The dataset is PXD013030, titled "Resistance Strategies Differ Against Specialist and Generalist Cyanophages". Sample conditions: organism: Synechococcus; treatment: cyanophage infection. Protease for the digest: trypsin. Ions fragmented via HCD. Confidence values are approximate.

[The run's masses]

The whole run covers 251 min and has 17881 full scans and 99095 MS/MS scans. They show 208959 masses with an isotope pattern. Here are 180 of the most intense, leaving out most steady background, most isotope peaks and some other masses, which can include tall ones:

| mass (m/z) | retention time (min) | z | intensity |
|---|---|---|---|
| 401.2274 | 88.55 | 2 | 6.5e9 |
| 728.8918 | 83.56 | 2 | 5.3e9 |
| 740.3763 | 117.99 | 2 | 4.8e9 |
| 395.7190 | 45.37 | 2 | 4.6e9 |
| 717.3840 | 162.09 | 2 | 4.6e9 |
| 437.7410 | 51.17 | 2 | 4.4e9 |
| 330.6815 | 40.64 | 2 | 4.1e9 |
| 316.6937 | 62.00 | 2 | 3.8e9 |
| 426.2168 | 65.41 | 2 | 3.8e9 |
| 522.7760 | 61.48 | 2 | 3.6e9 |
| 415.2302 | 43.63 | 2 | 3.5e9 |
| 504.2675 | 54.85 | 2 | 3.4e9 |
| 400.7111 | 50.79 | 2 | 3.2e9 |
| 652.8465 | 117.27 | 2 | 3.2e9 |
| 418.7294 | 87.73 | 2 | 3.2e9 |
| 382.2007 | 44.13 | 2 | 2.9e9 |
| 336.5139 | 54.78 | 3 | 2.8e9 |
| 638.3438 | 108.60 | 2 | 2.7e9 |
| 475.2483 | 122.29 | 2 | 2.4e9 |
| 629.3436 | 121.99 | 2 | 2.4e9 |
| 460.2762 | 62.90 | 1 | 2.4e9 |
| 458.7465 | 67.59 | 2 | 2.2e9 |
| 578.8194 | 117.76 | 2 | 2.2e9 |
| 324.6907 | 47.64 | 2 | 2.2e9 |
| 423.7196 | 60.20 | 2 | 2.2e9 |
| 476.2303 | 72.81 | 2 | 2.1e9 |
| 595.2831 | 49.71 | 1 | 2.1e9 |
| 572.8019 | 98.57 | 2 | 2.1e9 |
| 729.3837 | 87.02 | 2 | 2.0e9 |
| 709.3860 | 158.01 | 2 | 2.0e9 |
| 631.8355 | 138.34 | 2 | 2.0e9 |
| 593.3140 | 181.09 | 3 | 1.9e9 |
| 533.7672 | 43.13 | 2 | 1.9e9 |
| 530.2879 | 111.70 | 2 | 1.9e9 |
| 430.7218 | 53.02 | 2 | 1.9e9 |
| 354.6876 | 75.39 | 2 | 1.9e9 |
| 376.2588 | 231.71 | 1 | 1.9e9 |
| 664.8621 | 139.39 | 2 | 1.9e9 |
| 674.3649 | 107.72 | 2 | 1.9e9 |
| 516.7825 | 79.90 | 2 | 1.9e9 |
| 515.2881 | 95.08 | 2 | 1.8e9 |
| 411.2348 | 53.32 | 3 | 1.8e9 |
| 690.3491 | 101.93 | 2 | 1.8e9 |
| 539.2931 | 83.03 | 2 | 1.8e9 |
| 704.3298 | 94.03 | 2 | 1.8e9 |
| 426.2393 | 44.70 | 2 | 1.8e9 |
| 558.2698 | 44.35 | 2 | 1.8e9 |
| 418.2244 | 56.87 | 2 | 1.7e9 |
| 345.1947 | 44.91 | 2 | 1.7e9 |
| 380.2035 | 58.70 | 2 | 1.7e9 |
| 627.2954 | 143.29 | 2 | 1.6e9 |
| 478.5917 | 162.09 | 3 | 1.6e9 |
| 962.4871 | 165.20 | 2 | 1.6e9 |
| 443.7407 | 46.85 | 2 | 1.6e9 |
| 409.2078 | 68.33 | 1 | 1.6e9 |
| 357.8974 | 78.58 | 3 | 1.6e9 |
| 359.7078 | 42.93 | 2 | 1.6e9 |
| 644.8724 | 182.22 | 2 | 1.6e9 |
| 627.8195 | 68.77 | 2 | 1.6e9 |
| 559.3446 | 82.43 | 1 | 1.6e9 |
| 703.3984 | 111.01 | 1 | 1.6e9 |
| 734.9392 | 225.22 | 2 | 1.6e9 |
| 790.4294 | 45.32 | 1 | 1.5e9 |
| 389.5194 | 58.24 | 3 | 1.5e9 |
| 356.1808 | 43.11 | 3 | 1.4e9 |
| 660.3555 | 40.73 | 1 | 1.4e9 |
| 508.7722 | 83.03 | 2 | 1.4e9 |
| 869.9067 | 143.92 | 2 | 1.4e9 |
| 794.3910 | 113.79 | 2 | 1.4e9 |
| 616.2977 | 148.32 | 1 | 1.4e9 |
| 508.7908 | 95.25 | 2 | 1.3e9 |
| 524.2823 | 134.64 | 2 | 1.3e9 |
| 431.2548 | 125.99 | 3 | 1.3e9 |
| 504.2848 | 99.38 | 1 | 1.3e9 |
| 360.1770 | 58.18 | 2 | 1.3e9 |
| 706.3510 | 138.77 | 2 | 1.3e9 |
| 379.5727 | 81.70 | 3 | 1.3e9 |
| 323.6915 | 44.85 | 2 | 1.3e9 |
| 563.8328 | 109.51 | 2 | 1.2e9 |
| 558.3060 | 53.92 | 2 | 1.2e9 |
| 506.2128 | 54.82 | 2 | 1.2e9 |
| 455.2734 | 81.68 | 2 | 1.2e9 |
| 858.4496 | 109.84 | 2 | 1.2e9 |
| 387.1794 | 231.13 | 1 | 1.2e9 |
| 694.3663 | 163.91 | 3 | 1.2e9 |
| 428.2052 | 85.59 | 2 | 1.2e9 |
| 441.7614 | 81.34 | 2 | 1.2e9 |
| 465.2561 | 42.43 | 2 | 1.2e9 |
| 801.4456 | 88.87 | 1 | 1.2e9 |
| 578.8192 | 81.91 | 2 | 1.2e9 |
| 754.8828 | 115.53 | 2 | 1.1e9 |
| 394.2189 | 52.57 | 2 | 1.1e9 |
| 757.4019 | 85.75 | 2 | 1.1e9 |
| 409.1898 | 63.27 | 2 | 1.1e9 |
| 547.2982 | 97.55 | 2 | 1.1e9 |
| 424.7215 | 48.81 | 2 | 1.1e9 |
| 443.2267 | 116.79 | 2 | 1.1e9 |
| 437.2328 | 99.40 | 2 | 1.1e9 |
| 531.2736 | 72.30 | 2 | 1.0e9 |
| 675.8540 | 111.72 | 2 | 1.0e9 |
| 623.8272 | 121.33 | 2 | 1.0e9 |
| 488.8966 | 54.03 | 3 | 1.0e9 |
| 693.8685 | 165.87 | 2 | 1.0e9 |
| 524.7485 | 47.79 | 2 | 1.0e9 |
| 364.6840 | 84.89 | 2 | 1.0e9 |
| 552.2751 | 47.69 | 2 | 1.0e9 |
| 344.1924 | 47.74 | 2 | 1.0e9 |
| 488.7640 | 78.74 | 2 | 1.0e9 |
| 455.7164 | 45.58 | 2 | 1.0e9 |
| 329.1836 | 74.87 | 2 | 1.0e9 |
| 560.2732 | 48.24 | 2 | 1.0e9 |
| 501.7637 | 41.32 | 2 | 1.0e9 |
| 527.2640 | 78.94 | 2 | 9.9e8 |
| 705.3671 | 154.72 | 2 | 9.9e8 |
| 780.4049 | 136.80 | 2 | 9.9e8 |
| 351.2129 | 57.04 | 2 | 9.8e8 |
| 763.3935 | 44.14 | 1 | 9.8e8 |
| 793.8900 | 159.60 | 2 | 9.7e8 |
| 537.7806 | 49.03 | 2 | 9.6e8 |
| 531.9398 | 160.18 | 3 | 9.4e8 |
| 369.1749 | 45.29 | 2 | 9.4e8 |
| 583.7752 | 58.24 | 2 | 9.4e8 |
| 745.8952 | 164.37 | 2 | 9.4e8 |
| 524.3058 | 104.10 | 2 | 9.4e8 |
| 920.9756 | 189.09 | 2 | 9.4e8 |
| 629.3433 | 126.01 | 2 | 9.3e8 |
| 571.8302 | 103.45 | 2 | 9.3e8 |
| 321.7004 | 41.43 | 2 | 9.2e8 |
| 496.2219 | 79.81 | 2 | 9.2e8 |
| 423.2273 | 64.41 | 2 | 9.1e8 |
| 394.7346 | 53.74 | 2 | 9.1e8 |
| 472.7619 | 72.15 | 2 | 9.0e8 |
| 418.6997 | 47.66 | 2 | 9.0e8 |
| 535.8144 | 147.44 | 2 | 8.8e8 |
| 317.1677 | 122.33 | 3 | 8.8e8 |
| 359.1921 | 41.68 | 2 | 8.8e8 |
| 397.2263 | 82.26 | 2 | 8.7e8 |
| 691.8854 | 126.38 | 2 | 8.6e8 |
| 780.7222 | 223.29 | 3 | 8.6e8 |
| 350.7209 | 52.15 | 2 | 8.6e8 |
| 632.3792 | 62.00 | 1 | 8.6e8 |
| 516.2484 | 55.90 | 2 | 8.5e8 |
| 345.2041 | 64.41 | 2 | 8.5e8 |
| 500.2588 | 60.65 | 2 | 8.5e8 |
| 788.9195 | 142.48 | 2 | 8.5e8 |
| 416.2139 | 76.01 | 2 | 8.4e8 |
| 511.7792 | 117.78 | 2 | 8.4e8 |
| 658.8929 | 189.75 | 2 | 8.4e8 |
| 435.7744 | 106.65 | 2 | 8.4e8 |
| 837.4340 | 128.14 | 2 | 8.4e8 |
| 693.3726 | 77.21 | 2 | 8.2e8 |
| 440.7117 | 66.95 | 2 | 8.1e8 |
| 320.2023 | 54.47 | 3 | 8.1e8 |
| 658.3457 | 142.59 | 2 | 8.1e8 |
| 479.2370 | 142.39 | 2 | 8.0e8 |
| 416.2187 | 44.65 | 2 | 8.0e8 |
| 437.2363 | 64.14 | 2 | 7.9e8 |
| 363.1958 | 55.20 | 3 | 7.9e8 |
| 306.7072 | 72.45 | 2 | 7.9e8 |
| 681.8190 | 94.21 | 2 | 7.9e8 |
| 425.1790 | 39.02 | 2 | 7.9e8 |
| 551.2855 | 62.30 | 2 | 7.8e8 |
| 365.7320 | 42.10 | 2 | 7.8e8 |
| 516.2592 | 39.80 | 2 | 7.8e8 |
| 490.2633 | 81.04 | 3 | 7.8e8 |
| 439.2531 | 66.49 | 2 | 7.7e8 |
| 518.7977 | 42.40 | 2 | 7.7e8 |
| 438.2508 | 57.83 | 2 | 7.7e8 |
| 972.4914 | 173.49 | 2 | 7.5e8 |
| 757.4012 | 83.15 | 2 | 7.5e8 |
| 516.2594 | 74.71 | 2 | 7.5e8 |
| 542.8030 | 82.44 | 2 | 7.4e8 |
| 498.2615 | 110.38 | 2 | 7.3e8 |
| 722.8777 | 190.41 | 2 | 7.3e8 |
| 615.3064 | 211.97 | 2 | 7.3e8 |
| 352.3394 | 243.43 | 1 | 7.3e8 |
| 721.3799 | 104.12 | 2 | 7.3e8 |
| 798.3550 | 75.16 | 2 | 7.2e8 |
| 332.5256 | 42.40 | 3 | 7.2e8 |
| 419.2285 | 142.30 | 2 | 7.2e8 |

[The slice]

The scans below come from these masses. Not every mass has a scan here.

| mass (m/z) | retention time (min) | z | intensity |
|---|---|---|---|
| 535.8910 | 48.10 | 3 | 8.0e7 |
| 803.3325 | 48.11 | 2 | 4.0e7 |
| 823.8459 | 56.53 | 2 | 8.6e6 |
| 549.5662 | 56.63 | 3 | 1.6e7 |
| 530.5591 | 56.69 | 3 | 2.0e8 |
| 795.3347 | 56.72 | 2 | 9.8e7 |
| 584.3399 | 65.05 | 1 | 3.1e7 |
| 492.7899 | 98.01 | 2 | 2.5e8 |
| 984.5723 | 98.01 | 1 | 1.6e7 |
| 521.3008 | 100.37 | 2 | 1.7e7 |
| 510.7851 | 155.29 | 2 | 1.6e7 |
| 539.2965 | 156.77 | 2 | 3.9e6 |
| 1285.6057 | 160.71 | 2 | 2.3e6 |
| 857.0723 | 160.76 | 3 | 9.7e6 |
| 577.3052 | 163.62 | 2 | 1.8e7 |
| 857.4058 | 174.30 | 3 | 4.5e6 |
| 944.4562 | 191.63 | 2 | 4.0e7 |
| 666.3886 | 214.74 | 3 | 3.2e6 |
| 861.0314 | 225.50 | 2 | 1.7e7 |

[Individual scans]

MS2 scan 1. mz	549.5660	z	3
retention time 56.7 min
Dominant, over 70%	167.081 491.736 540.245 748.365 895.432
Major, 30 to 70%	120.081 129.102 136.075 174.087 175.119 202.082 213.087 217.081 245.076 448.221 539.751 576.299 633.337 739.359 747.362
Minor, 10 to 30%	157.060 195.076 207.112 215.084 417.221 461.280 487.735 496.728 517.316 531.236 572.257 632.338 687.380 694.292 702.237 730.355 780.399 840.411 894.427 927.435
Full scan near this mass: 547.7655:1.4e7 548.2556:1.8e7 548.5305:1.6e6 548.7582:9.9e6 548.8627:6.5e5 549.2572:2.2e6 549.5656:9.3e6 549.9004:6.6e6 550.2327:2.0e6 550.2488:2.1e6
Assignments:
461.280	y3+ +K(cam)EK
576.299	y4+ +D
739.359	y5+ +Y
840.411	y6+ +T
927.435	y7+ +S
572.257	y9++ +TD
694.292	y11++ +DE
129.102	y1-H2O+
702.237	b6-H2O+
136.075	immonium Y
Call: QMDETDSTYDK(cam)EK
Conf.: tentative, 45%
Other contenders: QMDETDSTYDKE(cam)K [doubtful, 15%]; QMDETDSTYD(cam)KEK [doubtful, 15%]
These differ only in where the modification sits.

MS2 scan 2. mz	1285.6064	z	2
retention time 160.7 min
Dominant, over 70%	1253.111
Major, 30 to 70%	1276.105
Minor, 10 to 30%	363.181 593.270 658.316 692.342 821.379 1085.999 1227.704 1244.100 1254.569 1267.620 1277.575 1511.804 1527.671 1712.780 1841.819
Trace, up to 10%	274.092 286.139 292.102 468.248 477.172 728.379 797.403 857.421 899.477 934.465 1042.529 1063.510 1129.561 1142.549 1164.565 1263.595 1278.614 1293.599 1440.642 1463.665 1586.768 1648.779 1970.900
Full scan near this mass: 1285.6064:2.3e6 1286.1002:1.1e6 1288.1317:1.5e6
Assignments:
363.181	y3+ +GMR
593.270	y5+ +TE
692.342	y6+ +V
821.379	y7+ +E
934.465	y8+ +L
1063.510	y9+ +E
1164.565	y10+ +T
1293.599	y11+ +E
1440.642	y12+ +M(ox)
1527.671	y13+ +S
1712.780	y15+ +GK
1841.819	y16+ +E
1970.900	y17+ +E
1085.999	y19++ +SL
1142.549	y20++ +I
286.139	b3+ +EGV
728.379	b7+
857.421	b8+ +E
1042.529	b10+ +GK
1129.561	b11+ +S
1463.665	y13-CH4SO+
1648.779	y15-CH4SO+
468.248	b5-H2O+
1253.111	precursor-CH4SO++
1276.105	precursor-H2O++
Call: EGVISLEEGKSM(ox)ETELEVTEGMR picked at isotope +1
Conf.: confident, 99%

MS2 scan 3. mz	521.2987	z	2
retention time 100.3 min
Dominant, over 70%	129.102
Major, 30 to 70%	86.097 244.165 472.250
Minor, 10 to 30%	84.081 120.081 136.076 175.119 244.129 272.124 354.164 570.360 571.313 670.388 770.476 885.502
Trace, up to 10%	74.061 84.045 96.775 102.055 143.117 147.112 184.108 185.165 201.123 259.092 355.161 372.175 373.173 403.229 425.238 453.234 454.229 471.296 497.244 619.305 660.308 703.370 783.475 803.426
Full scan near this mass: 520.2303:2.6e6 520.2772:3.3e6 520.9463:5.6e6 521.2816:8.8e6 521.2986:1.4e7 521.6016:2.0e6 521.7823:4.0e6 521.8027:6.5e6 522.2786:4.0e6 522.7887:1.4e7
Assignments:
147.112	y1+ +K
244.165	y2+ +P
471.296	y5+ +GAV
570.360	y6+ +V
770.476	y8+ +TV
885.502	y9+ +D
272.124	b2+ +(cam)-VD
373.173	b3+ +T
571.313	b5+ +VV
355.161	b3-H2O+
454.229	b4-H2O+
129.102	a1+
244.129	a2+
201.123	internal TV
74.061	immonium T
84.081	immonium K-NH3
Call: (cam)-VDTVVGAVPK
Conf.: fairly confident, 85%

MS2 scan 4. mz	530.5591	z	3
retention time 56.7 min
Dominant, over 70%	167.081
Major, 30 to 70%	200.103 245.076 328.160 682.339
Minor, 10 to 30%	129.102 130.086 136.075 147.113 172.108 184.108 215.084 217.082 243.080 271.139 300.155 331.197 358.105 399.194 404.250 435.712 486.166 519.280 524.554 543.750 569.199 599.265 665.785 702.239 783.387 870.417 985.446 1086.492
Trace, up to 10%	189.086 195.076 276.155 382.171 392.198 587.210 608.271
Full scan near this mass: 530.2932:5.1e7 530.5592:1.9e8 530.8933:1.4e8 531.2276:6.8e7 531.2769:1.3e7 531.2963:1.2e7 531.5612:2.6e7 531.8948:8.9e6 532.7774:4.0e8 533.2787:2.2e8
Assignments:
147.113	y1+ +K
276.155	y2+ +E
404.250	y3+ +K
519.280	y4+ +D
682.339	y5+ +Y
783.387	y6+ +T
392.198	y6++
870.417	y7+ +S
435.712	y7++
985.446	y8+ +D
1086.492	y9+ +T
543.750	y9++
608.271	y10++ +E
665.785	y11++ +D
129.102	y1-H2O+
130.086	y1-NH3+
599.265	y10-H2O++
243.080	b2-NH3+
358.105	b3-NH3+
486.166	b4-H2O+
587.210	b5-H2O+
702.239	b6-H2O+
524.554	precursor-H2O+++
189.086	internal ST
217.082	internal TD
245.076	internal DE
136.075	immonium Y
Call: QMDETDSTYDKEK
Conf.: confident, 99%

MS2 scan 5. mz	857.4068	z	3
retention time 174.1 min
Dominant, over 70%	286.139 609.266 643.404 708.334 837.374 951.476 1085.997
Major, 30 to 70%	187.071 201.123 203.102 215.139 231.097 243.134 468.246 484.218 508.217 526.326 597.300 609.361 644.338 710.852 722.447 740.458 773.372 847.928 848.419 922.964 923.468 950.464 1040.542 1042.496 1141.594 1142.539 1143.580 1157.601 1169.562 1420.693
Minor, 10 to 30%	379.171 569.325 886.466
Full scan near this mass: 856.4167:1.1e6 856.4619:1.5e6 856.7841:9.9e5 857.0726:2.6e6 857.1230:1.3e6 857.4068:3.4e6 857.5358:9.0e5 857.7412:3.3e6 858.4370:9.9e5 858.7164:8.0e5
Assignments:
379.171	y3+ +GM(ox)R
508.217	y4+ +E
609.266	y5+ +T
708.334	y6+ +V
837.374	y7+ +E
950.464	y8+ +L
1085.997	y19++
1142.539	y20++ +I
187.071	b2+ +EG
286.139	b3+ +V
644.338	y6-CH4SO+
886.466	y8-CH4SO+
468.246	b5-H2O+
Call: EGVISLEEGKSMETELEVTEGM(ox)R picked at isotope +1
Conf.: fairly confident, 90%

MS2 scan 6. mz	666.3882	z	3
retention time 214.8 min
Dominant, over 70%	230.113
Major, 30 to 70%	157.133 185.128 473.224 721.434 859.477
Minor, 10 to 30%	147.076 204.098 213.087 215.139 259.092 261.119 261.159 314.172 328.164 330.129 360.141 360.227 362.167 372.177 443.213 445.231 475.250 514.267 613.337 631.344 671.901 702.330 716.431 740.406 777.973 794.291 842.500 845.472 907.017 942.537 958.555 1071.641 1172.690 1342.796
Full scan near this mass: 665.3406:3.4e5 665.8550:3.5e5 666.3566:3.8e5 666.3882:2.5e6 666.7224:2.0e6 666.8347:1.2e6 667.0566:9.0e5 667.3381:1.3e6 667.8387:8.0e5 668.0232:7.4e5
Assignments: none
Call: no confident match

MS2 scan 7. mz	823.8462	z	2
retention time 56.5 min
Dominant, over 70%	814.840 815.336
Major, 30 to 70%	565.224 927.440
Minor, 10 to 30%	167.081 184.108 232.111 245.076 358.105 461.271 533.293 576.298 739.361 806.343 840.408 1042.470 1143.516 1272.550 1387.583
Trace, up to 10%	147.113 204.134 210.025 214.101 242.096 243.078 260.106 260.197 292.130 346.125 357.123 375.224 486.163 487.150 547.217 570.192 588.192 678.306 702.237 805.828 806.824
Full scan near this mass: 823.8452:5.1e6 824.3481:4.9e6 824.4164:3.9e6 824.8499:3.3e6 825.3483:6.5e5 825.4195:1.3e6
Assignments:
147.113	y1+ +K
461.271	y3+ +K(cam)E
576.298	y4+ +D
739.361	y5+ +Y
840.408	y6+ +T
927.440	y7+ +S
1042.470	y8+ +D
1143.516	y9+ +T
1272.550	y10+ +E
1387.583	y11+ +D
260.106	b2+ +QM
242.096	b2-H2O+
243.078	b2-NH3+
357.123	b3-H2O+
358.105	b3-NH3+
486.163	b4-H2O+
487.150	b4-NH3+
588.192	b5-NH3+
702.237	b6-H2O+
232.111	a2+
814.840	precursor-H2O++
815.336	precursor-NH3++
245.076	internal DE
346.125	internal DET
Call: QMDETDSTYDK(cam)EK
Conf.: tentative, 45%
Other contenders: QMDETDSTYDKE(cam)K [doubtful, 25%]
These differ only in where the modification sits.

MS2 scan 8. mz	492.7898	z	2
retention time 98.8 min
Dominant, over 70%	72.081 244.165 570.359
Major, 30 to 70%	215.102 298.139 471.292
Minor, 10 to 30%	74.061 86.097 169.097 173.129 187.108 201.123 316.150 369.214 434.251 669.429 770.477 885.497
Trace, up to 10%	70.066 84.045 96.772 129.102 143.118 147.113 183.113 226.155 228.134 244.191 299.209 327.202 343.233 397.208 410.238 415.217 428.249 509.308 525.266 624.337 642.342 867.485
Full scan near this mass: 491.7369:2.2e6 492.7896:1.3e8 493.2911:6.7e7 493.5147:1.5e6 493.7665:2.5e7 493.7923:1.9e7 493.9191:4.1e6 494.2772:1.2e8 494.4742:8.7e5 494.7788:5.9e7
Compared with scan 3, this peptide measures about 57.02 Da lighter. Recurring here: scan 3's y1+, y2+, y5+, y6+, y8+ and y9+. Shifted by that mass: that scan's b2+ to 215.102, b3+ to 316.150.
Assignments:
147.113	y1+ +K
244.165	y2+ +P
343.233	y3+ +V
471.292	y5+ +GA
570.359	y6+ +V
669.429	y7+ +V
770.477	y8+ +T
885.497	y9+ +D
215.102	b2+ +VD
316.150	b3+ +T
415.217	b4+ +V
642.342	b7+ +VGA
129.102	y1-H2O+
226.155	y2-H2O+
867.485	y9-H2O+
434.251	y9-H2O++
298.139	b3-H2O+
397.208	b4-H2O+
624.337	b7-H2O+
187.108	a2+
173.129	internal TV-CO
183.113	internal TV-H2O
201.123	internal TV
228.134	internal VGA
327.202	internal VVGA
70.066	immonium P
72.081	immonium V
74.061	immonium T
Call: VDTVVGAVPK
Conf.: confident, 99%

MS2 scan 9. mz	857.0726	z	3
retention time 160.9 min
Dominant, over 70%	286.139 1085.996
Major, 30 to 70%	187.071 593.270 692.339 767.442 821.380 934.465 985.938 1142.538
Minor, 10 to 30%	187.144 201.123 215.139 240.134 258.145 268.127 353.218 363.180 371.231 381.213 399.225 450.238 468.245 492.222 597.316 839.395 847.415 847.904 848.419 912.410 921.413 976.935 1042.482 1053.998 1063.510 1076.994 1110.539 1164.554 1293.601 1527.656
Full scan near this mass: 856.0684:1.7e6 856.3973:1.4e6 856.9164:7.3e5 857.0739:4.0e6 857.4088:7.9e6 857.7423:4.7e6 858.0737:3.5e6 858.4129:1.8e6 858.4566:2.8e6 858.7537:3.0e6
Assignments:
363.180	y3+ +GMR
492.222	y4+ +E
593.270	y5+ +T
692.339	y6+ +V
821.380	y7+ +E
934.465	y8+ +L
1063.510	y9+ +E
1164.554	y10+ +T
1293.601	y11+ +E
1527.656	y13+ +SM(ox)
921.413	y16++ +EGK
985.938	y17++ +E
1042.482	y18++ +L
1085.996	y19++ +S
1142.538	y20++ +I
187.071	b2+ +EG
286.139	b3+ +V
399.225	b4+ +I
912.410	y16-H2O++
976.935	y17-H2O++
1053.998	y19-CH4SO++
1076.994	y19-H2O++
1110.539	y20-CH4SO++
268.127	b3-H2O+
381.213	b4-H2O+
468.245	b5-H2O+
258.145	a3+
371.231	a4+
201.123	internal IS
Call: EGVISLEEGKSM(ox)ETELEVTEGMR
Conf.: confident, 99%

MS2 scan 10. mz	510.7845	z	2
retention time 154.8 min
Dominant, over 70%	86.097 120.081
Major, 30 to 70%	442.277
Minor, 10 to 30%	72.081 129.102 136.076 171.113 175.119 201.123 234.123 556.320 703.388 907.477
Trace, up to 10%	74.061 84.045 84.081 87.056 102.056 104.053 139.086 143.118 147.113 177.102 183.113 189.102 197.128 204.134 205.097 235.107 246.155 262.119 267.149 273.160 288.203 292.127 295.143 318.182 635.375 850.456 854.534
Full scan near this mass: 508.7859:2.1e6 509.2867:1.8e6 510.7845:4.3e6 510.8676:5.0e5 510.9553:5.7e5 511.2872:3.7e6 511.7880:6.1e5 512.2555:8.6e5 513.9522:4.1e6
Assignments:
175.119	y1+ +R
246.155	y2+ +A
442.277	y4+ +PV
556.320	y5+ +N
703.388	y6+ +F
850.456	y7+ +F
907.477	y8+ +G
171.113	b2+ +IG
318.182	b3+ +F
143.118	a2+
177.102	internal GF-CO
197.128	internal PV
205.097	internal GF
234.123	internal FN-CO
262.119	internal FN
267.149	internal FF-CO
295.143	internal FF
72.081	immonium V
86.097	immonium L/I
87.056	immonium N
120.081	immonium F
Call: IGFFNPVAR
Conf.: confident, 99%

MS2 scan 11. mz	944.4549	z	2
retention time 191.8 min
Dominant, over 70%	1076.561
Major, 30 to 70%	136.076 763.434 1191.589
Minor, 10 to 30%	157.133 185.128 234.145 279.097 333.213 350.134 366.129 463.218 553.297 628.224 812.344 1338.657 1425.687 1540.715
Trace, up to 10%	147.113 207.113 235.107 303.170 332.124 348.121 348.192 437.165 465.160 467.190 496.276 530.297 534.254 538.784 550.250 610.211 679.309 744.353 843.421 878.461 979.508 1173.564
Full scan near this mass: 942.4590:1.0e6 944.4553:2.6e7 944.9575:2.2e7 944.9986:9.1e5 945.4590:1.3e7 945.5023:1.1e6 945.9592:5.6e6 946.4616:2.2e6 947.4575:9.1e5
Assignments:
147.113	y1+ +K
234.145	y2+ +S
333.213	y3+ +V
496.276	y4+ +Y
553.297	y5+ +G
763.434	y7+ +PL
878.461	y8+ +D
979.508	y9+ +T
1076.561	y10+ +P
538.784	y10++
1191.589	y11+ +D
1338.657	y12+ +F
1425.687	y13+ +S
1540.715	y14+ +D
185.128	b2+ +LA
348.192	b3+ +Y
463.218	b4+ +D
550.250	b5+ +S
812.344	b7+ +FD
679.309	b6-H2O+
157.133	a2+
207.113	internal AY-CO
235.107	internal AY
279.097	internal YD
348.121	internal YDS-H2O
350.134	internal AYD
366.129	internal YDS
437.165	internal AYDS
465.160	internal DSFD
530.297	internal PLGYV
136.076	immonium Y
Call: LAYDSFDPTDPLGYVSK
Conf.: confident, 99%

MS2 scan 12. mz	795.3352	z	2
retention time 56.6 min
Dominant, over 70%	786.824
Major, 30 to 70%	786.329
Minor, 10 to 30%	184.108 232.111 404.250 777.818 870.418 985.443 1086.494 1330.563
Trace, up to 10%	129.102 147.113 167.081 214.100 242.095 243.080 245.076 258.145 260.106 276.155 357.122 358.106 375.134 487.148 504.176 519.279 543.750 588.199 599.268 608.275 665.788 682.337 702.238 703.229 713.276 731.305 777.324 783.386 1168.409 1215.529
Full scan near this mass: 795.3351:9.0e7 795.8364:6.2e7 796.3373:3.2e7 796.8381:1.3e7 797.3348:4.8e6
The same neutral mass as scan 4, at another charge and at about the same time. Shared peaks include that scan's y5+, y6+, y7+, y8+, y9+, y9++, y10++ and y11++.
Assignments:
147.113	y1+ +K
276.155	y2+ +E
404.250	y3+ +K
519.279	y4+ +D
682.337	y5+ +Y
783.386	y6+ +T
870.418	y7+ +S
985.443	y8+ +D
1086.494	y9+ +T
543.750	y9++
1215.529	y10+ +E
608.275	y10++
1330.563	y11+ +D
665.788	y11++
731.305	y12++ +M
260.106	b2+ +QM
375.134	b3+ +D
504.176	b4+ +E
129.102	y1-H2O+
258.145	y2-H2O+
599.268	y10-H2O++
242.095	b2-H2O+
243.080	b2-NH3+
357.122	b3-H2O+
358.106	b3-NH3+
487.148	b4-NH3+
588.199	b5-NH3+
702.238	b6-H2O+
703.229	b6-NH3+
1168.409	b10-H2O+
713.276	b12-H2O++
232.111	a2+
786.329	precursor-H2O++
786.824	precursor-NH3++
245.076	internal DE
Call: QMDETDSTYDKEK
Conf.: confident, 99%

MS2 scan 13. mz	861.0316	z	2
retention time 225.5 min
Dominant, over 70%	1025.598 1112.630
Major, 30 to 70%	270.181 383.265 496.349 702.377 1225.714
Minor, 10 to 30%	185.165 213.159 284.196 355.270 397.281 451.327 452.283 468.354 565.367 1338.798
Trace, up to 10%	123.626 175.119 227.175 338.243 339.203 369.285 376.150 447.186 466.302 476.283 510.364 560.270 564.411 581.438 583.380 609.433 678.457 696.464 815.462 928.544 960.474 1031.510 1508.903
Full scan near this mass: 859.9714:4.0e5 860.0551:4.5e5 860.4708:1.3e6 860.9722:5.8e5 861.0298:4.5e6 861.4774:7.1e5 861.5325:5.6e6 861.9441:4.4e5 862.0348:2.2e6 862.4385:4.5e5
Assignments:
175.119	y1+ +R
476.283	y4+ +LST
702.377	y6+ +PE
815.462	y7+ +L
928.544	y8+ +L
1025.598	y9+ +P
1112.630	y10+ +S
1225.714	y11+ +L
1338.798	y12+ +L
1508.903	y14+ +GL
213.159	b2+ +IV
270.181	b3+ +G
383.265	b4+ +L
496.349	b5+ +L
609.433	b6+ +L
696.464	b7+ +S
678.457	b7-H2O+
185.165	a2+
355.270	a4+
468.354	a5+
581.438	a6+
227.175	internal LL
284.196	internal GLL
397.281	internal GLLL
Call: IVGLLLSPLLPELSTR
Conf.: confident, 99%

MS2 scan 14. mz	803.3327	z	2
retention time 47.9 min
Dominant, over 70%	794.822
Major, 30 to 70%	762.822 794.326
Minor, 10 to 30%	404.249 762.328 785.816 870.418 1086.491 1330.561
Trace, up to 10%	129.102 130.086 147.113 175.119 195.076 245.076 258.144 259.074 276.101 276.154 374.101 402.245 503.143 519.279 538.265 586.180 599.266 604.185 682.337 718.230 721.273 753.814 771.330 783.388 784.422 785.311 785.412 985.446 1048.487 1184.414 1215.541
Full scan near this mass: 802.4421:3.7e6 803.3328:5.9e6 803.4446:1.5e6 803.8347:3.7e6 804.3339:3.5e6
Against scan 12, this peptide measures about 16.00 Da heavier. Recurring here: that scan's y4+, y5+, y6+, y7+, y8+, y9+, y10+ and y11+. Shifted by that mass: that scan's b2+ to 276.101.
Assignments:
147.113	y1+ +K
276.154	y2+ +E
404.249	y3+ +K
519.279	y4+ +D
682.337	y5+ +Y
783.388	y6+ +T
870.418	y7+ +S
985.446	y8+ +D
1086.491	y9+ +T
1215.541	y10+ +E
1330.561	y11+ +D
276.101	b2+ +QM(ox)
129.102	y1-H2O+
130.086	y1-NH3+
258.144	y2-H2O+
599.266	y10-H2O++
259.074	b2-NH3+
374.101	b3-NH3+
503.143	b4-NH3+
604.185	b5-NH3+
718.230	b6-H2O+
721.273	b12-H2O++
771.330	precursor-CH4SO++
794.326	precursor-H2O++
794.822	precursor-NH3++
245.076	internal DE
Call: QM(ox)DETDSTYDKEK
Conf.: confident, 99%

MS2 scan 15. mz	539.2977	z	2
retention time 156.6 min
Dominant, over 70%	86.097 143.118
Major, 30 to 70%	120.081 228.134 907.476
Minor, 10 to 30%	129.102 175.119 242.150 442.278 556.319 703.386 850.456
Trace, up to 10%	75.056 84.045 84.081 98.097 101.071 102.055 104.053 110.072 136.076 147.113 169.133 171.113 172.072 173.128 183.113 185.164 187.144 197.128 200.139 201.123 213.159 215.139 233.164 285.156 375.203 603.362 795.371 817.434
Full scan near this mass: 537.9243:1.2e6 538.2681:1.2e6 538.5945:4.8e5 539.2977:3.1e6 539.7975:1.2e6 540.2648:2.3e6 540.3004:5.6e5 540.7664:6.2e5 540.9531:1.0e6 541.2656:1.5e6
Against scan 10, this peptide measures about 57.03 Da heavier. The peaks in common include that scan's y1+, y4+, y5+, y6+, y7+ and y8+. Moved by the same mass: scan 10's b2+ to 228.134, b3+ to 375.203.
Assignments:
175.119	y1+ +R
442.278	y4+ +PVA
556.319	y5+ +N
703.386	y6+ +F
850.456	y7+ +F
907.476	y8+ +G
171.113	b1+ +(cam)-I
228.134	b2+ +G
375.203	b3+ +F
143.118	a1+
200.139	a2+
169.133	internal PV-CO
197.128	internal PV
86.097	immonium L/I
120.081	immonium F
Call: (cam)-IGFFNPVAR
Conf.: fairly confident, 85%

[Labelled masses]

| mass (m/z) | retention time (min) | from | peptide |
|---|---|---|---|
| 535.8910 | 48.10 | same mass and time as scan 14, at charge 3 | QM(ox)DETDSTYDKEK |
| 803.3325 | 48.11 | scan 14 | QM(ox)DETDSTYDKEK |
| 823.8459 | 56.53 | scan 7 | QMDETDSTYDK(cam)EK (only a guess) |
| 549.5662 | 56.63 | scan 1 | QMDETDSTYDK(cam)EK (only a guess) |
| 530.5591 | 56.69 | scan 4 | QMDETDSTYDKEK |
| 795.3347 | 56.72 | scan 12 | QMDETDSTYDKEK |
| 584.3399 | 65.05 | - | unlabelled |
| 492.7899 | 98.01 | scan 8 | VDTVVGAVPK |
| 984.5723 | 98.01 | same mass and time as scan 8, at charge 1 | VDTVVGAVPK |
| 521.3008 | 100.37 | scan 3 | (cam)-VDTVVGAVPK |
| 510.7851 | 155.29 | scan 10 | IGFFNPVAR |
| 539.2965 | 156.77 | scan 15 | (cam)-IGFFNPVAR |
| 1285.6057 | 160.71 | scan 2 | EGVISLEEGKSM(ox)ETELEVTEGMR picked at isotope +1 |
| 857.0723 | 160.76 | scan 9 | EGVISLEEGKSM(ox)ETELEVTEGMR |
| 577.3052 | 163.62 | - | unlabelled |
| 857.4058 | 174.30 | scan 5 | EGVISLEEGKSMETELEVTEGM(ox)R picked at isotope +1 |
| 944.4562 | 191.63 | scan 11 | LAYDSFDPTDPLGYVSK |
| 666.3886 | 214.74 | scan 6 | unlabelled |
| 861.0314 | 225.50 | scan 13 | IVGLLLSPLLPELSTR |